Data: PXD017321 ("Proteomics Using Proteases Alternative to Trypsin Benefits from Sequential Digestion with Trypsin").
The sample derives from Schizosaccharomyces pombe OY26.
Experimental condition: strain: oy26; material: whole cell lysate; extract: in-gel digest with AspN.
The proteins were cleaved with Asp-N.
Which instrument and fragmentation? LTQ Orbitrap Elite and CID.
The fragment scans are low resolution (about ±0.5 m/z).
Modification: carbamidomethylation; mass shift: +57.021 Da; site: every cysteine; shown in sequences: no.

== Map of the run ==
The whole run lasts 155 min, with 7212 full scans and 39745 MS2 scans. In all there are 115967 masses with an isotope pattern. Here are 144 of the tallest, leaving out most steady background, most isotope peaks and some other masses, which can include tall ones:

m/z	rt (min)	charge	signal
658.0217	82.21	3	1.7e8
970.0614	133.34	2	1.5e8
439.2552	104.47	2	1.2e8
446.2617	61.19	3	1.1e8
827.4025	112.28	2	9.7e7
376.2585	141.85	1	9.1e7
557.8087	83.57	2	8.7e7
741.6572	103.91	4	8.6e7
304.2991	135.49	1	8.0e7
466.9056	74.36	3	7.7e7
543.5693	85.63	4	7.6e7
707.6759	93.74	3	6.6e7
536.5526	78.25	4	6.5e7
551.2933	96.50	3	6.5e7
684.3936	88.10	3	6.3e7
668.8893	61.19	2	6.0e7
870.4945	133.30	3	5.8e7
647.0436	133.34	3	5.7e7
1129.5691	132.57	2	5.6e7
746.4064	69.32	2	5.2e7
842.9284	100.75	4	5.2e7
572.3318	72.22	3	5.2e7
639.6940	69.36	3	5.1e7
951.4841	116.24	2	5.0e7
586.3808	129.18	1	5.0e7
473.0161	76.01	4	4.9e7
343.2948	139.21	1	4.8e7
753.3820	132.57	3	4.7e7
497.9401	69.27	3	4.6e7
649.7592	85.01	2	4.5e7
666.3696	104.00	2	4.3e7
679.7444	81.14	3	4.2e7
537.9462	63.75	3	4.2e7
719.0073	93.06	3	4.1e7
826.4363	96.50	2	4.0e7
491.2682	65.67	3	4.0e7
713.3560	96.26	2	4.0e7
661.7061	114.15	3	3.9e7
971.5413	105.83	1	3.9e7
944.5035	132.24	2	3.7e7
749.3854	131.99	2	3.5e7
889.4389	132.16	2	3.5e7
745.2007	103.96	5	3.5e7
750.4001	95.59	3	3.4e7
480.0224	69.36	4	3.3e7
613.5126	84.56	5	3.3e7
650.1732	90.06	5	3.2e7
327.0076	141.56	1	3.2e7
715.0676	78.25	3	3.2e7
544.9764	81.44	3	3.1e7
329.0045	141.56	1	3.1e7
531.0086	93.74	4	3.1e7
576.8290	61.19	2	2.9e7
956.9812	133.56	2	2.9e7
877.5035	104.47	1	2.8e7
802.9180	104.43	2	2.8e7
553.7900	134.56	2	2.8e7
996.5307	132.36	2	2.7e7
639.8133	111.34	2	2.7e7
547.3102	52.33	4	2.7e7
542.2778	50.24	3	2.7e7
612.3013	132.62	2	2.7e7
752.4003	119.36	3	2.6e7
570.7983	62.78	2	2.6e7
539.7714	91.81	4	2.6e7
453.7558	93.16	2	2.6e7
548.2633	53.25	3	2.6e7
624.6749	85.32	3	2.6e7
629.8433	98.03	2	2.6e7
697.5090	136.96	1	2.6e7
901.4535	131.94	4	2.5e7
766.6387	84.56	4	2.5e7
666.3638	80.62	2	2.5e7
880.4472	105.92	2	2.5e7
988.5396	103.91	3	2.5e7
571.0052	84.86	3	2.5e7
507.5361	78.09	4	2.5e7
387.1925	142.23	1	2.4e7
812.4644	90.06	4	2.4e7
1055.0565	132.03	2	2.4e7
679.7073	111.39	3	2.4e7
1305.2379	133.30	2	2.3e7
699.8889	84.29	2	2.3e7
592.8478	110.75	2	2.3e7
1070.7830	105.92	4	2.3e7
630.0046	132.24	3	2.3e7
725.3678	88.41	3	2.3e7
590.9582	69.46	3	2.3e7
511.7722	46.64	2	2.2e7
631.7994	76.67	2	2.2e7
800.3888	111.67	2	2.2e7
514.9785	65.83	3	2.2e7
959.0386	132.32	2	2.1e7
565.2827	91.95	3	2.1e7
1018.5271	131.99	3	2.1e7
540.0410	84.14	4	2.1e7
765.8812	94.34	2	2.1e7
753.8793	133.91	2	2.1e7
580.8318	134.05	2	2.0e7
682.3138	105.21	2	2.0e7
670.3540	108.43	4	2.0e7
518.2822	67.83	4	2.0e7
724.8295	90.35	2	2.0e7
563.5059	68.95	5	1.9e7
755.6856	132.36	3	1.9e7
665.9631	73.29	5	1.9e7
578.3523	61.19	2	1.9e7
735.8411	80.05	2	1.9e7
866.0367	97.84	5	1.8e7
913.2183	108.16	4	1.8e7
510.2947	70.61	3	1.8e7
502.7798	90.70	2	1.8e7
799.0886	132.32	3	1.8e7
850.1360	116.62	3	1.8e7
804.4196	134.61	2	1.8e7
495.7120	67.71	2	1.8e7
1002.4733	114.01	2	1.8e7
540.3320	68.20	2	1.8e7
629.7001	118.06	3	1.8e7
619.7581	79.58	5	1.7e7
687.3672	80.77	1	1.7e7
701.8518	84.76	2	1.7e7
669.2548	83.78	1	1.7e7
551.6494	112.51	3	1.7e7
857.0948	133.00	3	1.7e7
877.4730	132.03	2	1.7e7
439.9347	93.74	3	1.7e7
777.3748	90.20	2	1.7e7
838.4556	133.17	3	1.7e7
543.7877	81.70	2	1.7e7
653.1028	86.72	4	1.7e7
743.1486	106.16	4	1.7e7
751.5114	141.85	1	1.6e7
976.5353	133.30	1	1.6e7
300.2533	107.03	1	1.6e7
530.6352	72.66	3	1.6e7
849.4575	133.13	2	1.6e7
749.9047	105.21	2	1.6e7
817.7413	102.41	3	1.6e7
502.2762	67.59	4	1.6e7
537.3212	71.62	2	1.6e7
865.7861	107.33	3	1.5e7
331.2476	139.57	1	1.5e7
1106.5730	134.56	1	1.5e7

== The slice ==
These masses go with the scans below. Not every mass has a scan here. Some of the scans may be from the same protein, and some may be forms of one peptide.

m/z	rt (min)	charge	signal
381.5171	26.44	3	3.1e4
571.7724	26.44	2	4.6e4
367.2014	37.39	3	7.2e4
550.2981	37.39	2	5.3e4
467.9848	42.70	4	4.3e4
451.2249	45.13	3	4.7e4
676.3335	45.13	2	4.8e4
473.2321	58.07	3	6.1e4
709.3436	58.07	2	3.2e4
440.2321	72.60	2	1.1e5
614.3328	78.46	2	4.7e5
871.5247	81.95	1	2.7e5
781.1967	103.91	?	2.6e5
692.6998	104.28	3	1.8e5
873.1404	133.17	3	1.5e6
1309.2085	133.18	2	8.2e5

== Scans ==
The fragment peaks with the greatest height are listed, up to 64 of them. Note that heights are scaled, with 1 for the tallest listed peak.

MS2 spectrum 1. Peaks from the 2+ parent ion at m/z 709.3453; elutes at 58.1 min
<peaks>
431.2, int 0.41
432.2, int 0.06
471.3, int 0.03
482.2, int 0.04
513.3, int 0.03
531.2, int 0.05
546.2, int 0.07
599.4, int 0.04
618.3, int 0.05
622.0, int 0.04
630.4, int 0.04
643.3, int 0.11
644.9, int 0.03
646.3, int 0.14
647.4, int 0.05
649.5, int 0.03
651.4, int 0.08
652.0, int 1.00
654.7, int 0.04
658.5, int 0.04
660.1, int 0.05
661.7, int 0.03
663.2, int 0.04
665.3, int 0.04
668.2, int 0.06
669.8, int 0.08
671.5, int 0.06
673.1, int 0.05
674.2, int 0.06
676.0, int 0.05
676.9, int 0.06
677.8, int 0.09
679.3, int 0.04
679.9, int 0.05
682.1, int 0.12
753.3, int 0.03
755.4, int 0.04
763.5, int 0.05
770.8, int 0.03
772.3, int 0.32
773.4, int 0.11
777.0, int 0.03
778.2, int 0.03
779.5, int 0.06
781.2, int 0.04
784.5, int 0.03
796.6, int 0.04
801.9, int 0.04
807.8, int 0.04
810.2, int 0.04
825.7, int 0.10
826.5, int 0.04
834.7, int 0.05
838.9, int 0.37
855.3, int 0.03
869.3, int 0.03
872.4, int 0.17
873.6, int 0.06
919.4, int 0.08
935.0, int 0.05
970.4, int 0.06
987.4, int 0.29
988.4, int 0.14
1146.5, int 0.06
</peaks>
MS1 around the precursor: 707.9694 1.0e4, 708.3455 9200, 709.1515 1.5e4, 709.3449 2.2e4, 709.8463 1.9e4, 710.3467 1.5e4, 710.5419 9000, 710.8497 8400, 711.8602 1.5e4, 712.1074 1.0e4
Peptide: DRNLFPEDANAR
P(correct): 0.99
Other possibilities: none
What each peak is:
m/z 431.2: y4
m/z 432.2: y4 iso1
m/z 471.3: a4
m/z 482.2: b4-NH3
m/z 546.2: y5
m/z 618.3: a5
m/z 646.3: b5
m/z 647.4: b5 iso1
m/z 652.0: y11²⁺
m/z 772.3: y7
m/z 773.4: y7 iso1
m/z 855.3: b7-NH3
m/z 872.4: b7
m/z 919.4: y8
m/z 970.4: b8-NH3
m/z 987.4: b8
m/z 988.4: b8 iso1
m/z 1146.5: y10

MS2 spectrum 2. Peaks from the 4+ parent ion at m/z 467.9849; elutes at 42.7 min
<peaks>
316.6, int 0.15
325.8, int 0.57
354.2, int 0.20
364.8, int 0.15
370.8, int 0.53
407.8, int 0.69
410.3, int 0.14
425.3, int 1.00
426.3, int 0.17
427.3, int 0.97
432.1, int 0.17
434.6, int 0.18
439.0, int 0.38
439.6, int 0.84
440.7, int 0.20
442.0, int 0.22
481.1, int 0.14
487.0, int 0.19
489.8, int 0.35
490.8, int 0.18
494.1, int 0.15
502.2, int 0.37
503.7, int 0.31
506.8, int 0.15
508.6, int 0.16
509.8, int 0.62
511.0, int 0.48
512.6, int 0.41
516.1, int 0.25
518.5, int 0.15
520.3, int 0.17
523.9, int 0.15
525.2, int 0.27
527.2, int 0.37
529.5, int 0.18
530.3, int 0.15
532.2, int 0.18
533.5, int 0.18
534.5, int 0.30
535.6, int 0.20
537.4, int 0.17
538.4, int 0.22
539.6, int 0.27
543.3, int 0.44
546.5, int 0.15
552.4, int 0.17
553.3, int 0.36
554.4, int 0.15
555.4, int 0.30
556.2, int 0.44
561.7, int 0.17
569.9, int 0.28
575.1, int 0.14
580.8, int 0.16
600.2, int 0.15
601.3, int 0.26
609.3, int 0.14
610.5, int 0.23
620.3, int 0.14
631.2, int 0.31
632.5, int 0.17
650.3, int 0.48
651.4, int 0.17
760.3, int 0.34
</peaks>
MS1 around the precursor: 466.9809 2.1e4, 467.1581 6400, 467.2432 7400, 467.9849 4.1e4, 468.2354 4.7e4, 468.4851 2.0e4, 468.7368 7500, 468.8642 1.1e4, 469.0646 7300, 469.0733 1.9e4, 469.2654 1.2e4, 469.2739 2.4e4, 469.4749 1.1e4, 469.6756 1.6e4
Peptide: DRTEEEMKTVPKSRY
P(correct): 0.99
Other possibilities: none
What each peak is:
m/z 325.8: y5²⁺
m/z 370.8: y9³⁺
m/z 425.3: y3
m/z 426.3: y3 iso1
m/z 489.8: y8²⁺
m/z 502.2: b4
m/z 553.3: y4
m/z 554.4: y4 iso1
m/z 555.4: y9²⁺
m/z 610.5: b10²⁺
m/z 631.2: b5
m/z 650.3: y5
m/z 651.4: y5 iso1
m/z 760.3: b6

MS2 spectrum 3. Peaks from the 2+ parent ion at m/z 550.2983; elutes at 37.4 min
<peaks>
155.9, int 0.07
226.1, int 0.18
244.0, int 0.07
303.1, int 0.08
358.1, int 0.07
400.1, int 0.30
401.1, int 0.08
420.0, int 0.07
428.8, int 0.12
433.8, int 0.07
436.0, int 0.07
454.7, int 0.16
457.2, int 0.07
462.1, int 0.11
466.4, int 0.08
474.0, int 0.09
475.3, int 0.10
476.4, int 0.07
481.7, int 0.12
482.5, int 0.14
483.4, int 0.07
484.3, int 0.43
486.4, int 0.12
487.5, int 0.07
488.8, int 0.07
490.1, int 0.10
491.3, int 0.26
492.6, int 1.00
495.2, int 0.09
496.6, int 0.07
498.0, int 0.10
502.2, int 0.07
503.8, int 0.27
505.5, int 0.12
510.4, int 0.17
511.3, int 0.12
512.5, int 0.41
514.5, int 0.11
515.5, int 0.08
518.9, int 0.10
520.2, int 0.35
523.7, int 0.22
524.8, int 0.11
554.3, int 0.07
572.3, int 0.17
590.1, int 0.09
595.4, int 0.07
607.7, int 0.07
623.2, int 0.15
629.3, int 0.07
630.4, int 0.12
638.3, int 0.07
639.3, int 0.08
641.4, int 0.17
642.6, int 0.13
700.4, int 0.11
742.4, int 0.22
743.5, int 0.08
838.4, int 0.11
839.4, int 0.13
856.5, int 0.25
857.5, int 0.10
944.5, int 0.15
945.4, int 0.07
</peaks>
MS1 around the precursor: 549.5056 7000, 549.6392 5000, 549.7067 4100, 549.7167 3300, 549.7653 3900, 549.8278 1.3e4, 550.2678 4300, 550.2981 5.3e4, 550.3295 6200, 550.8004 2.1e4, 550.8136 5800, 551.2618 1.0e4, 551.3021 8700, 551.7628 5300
Peptide: DKNTIKPFH
P(correct): 0.99
Other possibilities: none
What each peak is:
m/z 155.9: y1
m/z 226.1: b2-H2O
m/z 244.0: b2
m/z 303.1: y2
m/z 358.1: b3
m/z 400.1: y3
m/z 401.1: y3 iso1
m/z 428.8: y7²⁺
m/z 492.6: y8²⁺
m/z 554.3: b5-H2O
m/z 572.3: b5
m/z 641.4: y5
m/z 700.4: b6
m/z 742.4: y6
m/z 743.5: y6 iso1
m/z 838.4: y7-H2O
m/z 839.4: y7-NH3
m/z 856.5: y7
m/z 857.5: y7 iso1
m/z 944.5: b8
m/z 945.4: b8 iso1

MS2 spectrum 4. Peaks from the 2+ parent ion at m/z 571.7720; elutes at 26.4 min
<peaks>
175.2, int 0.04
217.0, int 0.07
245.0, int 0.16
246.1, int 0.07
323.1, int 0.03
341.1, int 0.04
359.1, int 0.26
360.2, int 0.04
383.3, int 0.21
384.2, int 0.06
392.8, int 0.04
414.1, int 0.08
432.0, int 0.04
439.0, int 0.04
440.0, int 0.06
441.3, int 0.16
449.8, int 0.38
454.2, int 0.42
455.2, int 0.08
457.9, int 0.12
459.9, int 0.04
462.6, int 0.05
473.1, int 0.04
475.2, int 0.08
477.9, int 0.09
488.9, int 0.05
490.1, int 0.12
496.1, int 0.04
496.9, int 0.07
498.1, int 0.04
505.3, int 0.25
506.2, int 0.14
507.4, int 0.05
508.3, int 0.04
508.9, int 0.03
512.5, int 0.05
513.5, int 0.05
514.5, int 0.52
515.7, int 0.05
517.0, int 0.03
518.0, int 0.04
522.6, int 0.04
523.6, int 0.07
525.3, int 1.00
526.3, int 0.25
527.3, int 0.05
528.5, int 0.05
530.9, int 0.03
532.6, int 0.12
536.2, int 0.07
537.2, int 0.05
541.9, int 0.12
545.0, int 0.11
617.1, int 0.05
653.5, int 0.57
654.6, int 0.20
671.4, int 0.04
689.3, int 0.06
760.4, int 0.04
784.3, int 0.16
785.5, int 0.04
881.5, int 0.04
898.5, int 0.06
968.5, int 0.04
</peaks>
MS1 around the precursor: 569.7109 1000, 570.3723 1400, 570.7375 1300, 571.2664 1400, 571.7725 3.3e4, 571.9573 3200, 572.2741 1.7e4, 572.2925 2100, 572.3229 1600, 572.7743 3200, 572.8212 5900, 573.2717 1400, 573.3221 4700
Peptide: DENMKAAHAR
P(correct): 0.99
Other possibilities: none
What each peak is:
m/z 175.2: y1
m/z 217.0: a2
m/z 245.0: b2
m/z 341.1: b3-H2O
m/z 359.1: b3
m/z 360.2: b3 iso1
m/z 383.3: y3
m/z 384.2: y3 iso1
m/z 392.8: y7²⁺
m/z 449.8: y8²⁺
m/z 454.2: y4
m/z 455.2: y4 iso1
m/z 473.1: b4-NH3
m/z 490.1: b4
m/z 505.3: y9-H2O²⁺
m/z 514.5: y9²⁺
m/z 525.3: y5
m/z 526.3: y5 iso1
m/z 653.5: y6
m/z 654.6: y6 iso1
m/z 689.3: b6
m/z 760.4: b7
m/z 784.3: y7
m/z 881.5: y8-NH3
m/z 898.5: y8
m/z 968.5: b9

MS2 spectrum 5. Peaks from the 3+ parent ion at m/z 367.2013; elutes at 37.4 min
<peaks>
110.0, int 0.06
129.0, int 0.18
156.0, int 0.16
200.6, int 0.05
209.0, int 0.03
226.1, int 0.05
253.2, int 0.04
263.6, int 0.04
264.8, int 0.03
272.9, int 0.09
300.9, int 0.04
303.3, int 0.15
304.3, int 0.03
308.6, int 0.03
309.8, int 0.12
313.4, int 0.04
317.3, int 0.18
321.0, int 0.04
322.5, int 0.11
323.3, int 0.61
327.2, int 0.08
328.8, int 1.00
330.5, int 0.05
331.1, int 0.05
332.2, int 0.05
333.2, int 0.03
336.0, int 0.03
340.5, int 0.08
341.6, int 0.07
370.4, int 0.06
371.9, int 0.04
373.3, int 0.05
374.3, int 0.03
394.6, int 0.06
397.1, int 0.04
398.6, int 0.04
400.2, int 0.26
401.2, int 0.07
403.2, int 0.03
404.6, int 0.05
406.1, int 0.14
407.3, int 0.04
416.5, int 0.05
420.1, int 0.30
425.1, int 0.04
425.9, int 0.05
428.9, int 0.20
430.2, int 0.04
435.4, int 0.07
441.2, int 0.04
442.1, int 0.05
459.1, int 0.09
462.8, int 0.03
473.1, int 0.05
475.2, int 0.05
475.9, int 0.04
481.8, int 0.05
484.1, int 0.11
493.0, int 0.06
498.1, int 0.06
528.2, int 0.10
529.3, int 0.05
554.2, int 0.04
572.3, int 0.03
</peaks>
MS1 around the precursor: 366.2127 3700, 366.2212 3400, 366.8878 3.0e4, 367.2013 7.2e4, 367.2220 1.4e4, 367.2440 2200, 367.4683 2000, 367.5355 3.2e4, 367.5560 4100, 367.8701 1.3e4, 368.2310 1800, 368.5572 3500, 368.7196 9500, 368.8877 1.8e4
The same neutral mass as scan 3, in a different charge state and at about the same time. Shared peaks include that scan's b5, y1, y2, y3 and y7²⁺.
Peptide: DKNTIKPFH
P(correct): 0.99
Other possibilities: none
What each peak is:
m/z 110.0: imm(H)
m/z 156.0: y1
m/z 303.3: y2
m/z 328.8: y8³⁺
m/z 400.2: y3
m/z 401.2: y3 iso1
m/z 428.9: y7²⁺
m/z 459.1: b4
m/z 528.2: y4
m/z 529.3: y4 iso1
m/z 572.3: b5

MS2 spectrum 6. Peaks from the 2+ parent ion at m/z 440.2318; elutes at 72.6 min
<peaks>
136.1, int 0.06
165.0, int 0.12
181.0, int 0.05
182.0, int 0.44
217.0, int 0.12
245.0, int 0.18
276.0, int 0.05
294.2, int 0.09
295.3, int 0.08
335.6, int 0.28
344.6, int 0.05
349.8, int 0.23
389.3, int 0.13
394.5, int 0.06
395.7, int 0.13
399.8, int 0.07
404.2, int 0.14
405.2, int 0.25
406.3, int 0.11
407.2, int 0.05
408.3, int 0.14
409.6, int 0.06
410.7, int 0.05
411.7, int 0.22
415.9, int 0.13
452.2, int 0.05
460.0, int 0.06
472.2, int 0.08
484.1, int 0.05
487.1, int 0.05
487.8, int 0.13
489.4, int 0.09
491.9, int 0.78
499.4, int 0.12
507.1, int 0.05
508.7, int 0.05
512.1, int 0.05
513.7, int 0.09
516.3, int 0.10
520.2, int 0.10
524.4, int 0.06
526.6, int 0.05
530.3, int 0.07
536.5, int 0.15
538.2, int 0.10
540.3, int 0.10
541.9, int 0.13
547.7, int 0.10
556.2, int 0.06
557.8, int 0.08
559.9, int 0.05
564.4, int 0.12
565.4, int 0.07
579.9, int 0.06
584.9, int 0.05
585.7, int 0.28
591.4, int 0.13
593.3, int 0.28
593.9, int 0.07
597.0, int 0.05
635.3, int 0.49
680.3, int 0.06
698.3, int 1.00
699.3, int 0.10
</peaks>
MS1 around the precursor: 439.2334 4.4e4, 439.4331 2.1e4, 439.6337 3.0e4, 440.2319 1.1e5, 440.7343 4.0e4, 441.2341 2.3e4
Peptide: DEARLLY
P(correct): 0.95
Other possibilities: none
What each peak is:
m/z 136.1: imm(Y)
m/z 182.0: y1
m/z 217.0: a2
m/z 245.0: b2
m/z 408.3: y3
m/z 472.2: b4
m/z 564.4: y4
m/z 635.3: y5
m/z 680.3: b6-H2O
m/z 698.3: b6
m/z 699.3: b6 iso1

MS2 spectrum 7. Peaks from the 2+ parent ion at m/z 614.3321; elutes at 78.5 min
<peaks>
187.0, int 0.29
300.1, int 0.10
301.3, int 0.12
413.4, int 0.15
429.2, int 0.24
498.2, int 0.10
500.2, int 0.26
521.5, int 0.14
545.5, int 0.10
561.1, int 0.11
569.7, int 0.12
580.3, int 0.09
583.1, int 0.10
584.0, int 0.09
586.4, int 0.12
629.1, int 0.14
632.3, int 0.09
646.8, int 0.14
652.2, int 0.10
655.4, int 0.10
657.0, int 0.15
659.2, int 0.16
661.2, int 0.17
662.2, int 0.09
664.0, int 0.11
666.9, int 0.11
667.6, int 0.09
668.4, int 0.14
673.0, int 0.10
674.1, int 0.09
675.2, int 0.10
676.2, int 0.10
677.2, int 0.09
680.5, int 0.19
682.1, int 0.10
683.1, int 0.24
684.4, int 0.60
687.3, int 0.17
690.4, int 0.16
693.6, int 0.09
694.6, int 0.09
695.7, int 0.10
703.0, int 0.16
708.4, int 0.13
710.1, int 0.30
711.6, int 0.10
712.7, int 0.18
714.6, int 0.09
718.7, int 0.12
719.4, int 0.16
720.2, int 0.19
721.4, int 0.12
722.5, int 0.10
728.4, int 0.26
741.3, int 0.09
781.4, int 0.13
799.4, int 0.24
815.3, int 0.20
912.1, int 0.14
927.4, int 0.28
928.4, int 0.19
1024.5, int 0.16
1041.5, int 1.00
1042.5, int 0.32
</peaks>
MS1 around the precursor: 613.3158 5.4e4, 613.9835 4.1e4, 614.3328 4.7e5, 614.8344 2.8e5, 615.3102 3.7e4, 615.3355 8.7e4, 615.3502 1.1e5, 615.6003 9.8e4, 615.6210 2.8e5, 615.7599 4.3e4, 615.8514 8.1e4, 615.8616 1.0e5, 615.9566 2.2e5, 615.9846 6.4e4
Peptide: DAILSEVAKNPA
P(correct): 0.99
Other possibilities: none
What each peak is:
m/z 187.0: b2 or y2
m/z 300.1: b3
m/z 429.2: y4
m/z 500.2: b5 or y5
m/z 521.5: y10²⁺ or b10²⁺
m/z 728.4: y7 or b7
m/z 781.4: b8-H2O
m/z 799.4: b8
m/z 815.3: y8
m/z 927.4: b9
m/z 928.4: y9
m/z 1024.5: b10-NH3 or y10-NH3
m/z 1041.5: y10
m/z 1042.5: y10 iso1

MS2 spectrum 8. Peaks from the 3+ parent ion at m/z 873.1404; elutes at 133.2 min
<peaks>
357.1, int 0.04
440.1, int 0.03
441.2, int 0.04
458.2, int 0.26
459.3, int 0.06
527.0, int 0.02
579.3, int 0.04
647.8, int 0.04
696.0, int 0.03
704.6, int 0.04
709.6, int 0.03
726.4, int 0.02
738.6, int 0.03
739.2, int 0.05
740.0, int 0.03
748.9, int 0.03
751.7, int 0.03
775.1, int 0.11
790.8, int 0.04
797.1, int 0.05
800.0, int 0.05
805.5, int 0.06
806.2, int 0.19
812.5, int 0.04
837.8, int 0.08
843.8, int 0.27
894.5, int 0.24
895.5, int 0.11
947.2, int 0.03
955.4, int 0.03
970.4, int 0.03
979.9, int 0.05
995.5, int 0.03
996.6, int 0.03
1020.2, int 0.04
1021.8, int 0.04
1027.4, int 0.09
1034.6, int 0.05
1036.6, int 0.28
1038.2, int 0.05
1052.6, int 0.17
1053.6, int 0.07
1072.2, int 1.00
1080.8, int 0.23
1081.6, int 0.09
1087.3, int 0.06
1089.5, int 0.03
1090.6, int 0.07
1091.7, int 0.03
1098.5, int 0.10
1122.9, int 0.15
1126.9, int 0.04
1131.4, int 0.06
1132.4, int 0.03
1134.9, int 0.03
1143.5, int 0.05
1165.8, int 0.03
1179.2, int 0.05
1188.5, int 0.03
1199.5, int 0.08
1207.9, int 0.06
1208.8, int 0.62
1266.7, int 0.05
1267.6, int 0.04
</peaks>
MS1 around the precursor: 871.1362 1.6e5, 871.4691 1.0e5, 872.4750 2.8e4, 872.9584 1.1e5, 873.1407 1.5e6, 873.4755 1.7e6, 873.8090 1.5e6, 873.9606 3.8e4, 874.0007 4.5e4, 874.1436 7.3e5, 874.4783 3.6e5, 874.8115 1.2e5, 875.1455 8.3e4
Peptide: DQLTPITPLMLALSAGTPAFRGYLA
P(correct): 0.99
Other possibilities: none
What each peak is:
m/z 357.1: b3
m/z 441.2: b4-NH3
m/z 458.2: b4
m/z 459.3: b4 iso1
m/z 579.3: y5
m/z 704.6: b13²⁺
m/z 726.4: y6
m/z 894.5: y8
m/z 895.5: y8 iso1
m/z 995.5: y9
m/z 1020.2: b20²⁺
m/z 1034.6: y10-H2O
m/z 1052.6: y10
m/z 1053.6: y10 iso1
m/z 1080.8: y21²⁺
m/z 1098.5: b21²⁺

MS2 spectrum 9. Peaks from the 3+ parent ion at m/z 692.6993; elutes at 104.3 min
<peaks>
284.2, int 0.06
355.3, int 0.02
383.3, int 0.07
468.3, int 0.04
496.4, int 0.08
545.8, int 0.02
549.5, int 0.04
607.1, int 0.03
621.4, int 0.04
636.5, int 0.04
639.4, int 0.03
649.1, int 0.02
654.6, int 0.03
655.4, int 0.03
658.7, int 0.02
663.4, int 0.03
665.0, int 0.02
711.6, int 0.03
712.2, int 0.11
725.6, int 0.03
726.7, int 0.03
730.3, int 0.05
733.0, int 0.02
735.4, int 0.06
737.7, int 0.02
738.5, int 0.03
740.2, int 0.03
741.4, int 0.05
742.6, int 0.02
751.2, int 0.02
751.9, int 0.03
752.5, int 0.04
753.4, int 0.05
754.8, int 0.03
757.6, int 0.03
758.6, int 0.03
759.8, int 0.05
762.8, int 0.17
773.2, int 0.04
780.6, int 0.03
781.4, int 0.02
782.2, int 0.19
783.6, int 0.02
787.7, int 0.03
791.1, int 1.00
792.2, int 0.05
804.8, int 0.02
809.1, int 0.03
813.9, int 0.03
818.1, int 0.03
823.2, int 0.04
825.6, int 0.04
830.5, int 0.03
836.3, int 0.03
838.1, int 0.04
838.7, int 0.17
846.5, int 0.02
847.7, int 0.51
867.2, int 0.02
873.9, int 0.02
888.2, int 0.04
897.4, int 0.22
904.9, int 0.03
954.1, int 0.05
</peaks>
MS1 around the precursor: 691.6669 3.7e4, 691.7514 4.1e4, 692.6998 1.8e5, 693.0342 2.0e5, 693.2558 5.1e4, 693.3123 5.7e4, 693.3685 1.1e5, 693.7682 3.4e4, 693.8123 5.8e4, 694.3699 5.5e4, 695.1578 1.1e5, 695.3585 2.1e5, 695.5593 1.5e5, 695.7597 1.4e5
Peptide: GLLVLGTPLDWPESKKYC
P(correct): 0.99
Other possibilities: none
What each peak is:
m/z 284.2: b3
m/z 383.3: b4
m/z 496.4: b5
m/z 712.2: y11²⁺
m/z 762.8: y12²⁺
m/z 782.2: y13-H2O²⁺ or y13-NH3²⁺
m/z 791.1: y13²⁺
m/z 838.7: y14-H2O²⁺ or y14-NH3²⁺
m/z 847.7: y14²⁺
m/z 897.4: y15²⁺

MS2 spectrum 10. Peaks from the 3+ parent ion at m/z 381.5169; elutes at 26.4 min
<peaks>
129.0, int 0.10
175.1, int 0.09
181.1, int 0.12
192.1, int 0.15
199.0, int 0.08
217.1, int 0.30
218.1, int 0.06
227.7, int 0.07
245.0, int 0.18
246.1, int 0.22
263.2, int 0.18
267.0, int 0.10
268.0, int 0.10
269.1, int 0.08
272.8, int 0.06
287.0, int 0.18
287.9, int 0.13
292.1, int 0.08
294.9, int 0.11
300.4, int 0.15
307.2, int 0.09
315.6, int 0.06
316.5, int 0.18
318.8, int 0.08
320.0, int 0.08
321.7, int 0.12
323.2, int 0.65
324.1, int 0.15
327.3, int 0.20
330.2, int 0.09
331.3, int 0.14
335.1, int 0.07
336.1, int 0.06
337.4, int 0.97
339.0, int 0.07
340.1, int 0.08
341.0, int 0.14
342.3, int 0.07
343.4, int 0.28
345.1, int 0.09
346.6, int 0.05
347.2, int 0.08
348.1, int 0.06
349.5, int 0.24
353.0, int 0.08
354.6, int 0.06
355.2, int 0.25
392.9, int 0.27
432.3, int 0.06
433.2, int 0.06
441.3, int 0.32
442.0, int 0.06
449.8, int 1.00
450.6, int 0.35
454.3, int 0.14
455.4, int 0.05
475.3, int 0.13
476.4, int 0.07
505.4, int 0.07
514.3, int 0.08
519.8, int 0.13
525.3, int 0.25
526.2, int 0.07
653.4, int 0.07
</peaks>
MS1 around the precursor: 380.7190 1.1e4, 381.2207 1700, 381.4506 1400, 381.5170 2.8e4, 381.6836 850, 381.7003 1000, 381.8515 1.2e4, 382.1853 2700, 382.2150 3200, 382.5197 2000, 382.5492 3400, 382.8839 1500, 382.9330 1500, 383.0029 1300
The same neutral mass as scan 4, at another charge and at about the same time. Recurring here: scan 4's b2, y1, y4, y5, y6, y7²⁺, y8²⁺ and y9²⁺.
Peptide: DENMKAAHAR
P(correct): 0.99
Other possibilities: none
What each peak is:
m/z 175.1: y1
m/z 217.1: a2
m/z 245.0: b2
m/z 246.1: y2
m/z 263.2: y5²⁺
m/z 327.3: y6²⁺
m/z 345.1: b6²⁺
m/z 392.9: y7²⁺
m/z 449.8: y8²⁺
m/z 454.3: y4
m/z 455.4: y4 iso1
m/z 514.3: y9²⁺
m/z 525.3: y5
m/z 526.2: y5 iso1
m/z 653.4: y6

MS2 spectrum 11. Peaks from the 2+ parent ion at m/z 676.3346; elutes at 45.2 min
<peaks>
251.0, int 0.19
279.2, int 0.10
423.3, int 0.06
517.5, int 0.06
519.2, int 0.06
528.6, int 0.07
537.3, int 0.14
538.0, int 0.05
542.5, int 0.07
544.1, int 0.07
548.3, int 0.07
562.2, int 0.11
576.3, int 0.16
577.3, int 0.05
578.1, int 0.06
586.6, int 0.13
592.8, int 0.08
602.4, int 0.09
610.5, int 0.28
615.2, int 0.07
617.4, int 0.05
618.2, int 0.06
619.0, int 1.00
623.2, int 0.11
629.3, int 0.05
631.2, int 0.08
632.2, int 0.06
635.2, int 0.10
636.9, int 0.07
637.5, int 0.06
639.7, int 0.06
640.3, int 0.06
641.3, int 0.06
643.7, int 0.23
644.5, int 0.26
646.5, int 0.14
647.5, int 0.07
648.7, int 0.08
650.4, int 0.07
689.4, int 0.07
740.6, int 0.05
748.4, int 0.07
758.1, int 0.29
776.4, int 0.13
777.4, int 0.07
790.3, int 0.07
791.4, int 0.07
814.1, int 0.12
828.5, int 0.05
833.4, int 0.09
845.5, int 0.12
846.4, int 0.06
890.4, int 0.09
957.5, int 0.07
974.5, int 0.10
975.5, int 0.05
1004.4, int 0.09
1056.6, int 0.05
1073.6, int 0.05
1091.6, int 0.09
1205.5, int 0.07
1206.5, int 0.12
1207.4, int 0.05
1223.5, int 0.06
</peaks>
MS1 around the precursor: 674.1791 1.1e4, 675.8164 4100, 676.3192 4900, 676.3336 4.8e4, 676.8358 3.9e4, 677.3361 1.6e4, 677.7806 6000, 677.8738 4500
Peptide: DYVERIGGNSNK
P(correct): 0.99
Other possibilities: none
What each peak is:
m/z 251.0: a2
m/z 279.2: b2
m/z 423.3: y8²⁺
m/z 519.2: y5
m/z 537.3: y10²⁺ or b10-H2O²⁺
m/z 576.3: y6
m/z 577.3: y6 iso1
m/z 619.0: y11²⁺
m/z 689.4: y7
m/z 748.4: a6
m/z 776.4: b6
m/z 777.4: b6 iso1
m/z 828.5: y8-NH3
m/z 833.4: b7
m/z 845.5: y8
m/z 846.4: y8 iso1
m/z 890.4: b8
m/z 957.5: y9-NH3
m/z 974.5: y9
m/z 975.5: y9 iso1
m/z 1004.4: b9
m/z 1056.6: y10-NH3
m/z 1091.6: b10
m/z 1205.5: b11

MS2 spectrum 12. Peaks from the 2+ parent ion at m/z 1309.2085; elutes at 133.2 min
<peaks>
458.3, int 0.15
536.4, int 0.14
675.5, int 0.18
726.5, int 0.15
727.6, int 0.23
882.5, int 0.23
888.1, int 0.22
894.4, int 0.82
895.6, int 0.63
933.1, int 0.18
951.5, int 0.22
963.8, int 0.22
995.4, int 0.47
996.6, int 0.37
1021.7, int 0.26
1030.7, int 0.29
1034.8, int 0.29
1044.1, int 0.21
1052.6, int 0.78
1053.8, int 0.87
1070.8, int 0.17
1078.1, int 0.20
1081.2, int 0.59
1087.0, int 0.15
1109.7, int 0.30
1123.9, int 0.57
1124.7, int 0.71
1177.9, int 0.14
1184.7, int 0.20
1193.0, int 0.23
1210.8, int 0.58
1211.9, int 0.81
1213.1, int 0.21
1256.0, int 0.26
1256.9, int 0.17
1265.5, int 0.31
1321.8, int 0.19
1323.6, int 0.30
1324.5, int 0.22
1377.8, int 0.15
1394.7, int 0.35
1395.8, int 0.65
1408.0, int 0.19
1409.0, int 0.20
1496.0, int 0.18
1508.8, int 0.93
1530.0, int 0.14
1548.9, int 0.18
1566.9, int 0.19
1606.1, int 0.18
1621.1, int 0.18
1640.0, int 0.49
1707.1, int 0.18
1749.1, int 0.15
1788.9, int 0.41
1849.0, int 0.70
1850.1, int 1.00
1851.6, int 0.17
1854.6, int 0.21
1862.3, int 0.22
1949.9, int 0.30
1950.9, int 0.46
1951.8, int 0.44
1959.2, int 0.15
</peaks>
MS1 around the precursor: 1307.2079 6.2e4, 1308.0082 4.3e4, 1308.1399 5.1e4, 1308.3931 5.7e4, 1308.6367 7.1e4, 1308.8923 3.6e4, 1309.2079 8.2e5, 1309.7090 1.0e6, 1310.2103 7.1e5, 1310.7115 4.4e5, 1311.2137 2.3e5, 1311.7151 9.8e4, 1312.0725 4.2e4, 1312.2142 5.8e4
The same neutral mass as scan 8, in a different charge state and at about the same time. Shared peaks include scan 8's b4, y6, y8, y9 and y10.
Peptide: DQLTPITPLMLALSAGTPAFRGYLA
P(correct): 0.90
Other possibilities: none
What each peak is:
m/z 458.3: b4
m/z 726.5: y6
m/z 894.4: y8
m/z 951.5: a9
m/z 995.4: y9
m/z 996.6: y9 iso1
m/z 1052.6: y10
m/z 1123.9: y11
m/z 1210.8: y12
m/z 1323.6: y13
m/z 1324.5: y13 iso1
m/z 1394.7: y14
m/z 1408.0: b13
m/z 1409.0: b13 iso1
m/z 1548.9: b15-NH3
m/z 1849.0: y18
m/z 1850.1: y18 iso1
m/z 1949.9: y19

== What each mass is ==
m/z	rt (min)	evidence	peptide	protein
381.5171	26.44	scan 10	DENMKAAHAR	gcs1
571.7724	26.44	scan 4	DENMKAAHAR	gcs1
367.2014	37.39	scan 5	DKNTIKPFH	gcs1
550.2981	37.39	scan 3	DKNTIKPFH	gcs1
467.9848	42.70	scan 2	DRTEEEMKTVPKSRY	gcs1
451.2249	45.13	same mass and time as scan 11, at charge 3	DYVERIGGNSNK	gcs1
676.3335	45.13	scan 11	DYVERIGGNSNK	gcs1
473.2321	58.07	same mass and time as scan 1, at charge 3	DRNLFPEDANAR	gcs1
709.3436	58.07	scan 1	DRNLFPEDANAR	gcs1
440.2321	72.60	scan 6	DEARLLY	gcs1
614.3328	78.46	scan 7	DAILSEVAKNPA	gcs1
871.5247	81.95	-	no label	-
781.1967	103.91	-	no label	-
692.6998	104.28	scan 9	GLLVLGTPLDWPESKKYC	gcs1
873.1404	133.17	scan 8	DQLTPITPLMLALSAGTPAFRGYLA	gcs1
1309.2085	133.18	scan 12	DQLTPITPLMLALSAGTPAFRGYLA	gcs1

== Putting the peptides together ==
- Scans 1, 2, 3, 4, 5, 6, 7, 8, 9, 10, 11 and 12: 9 peptides of Glutamate--cysteine ligase (gcs1, Q09768). These scans cover residues 2-19, 107-130, 264-272, 279-290, 323-354, 369-383 and 524-533 of its 669 residues.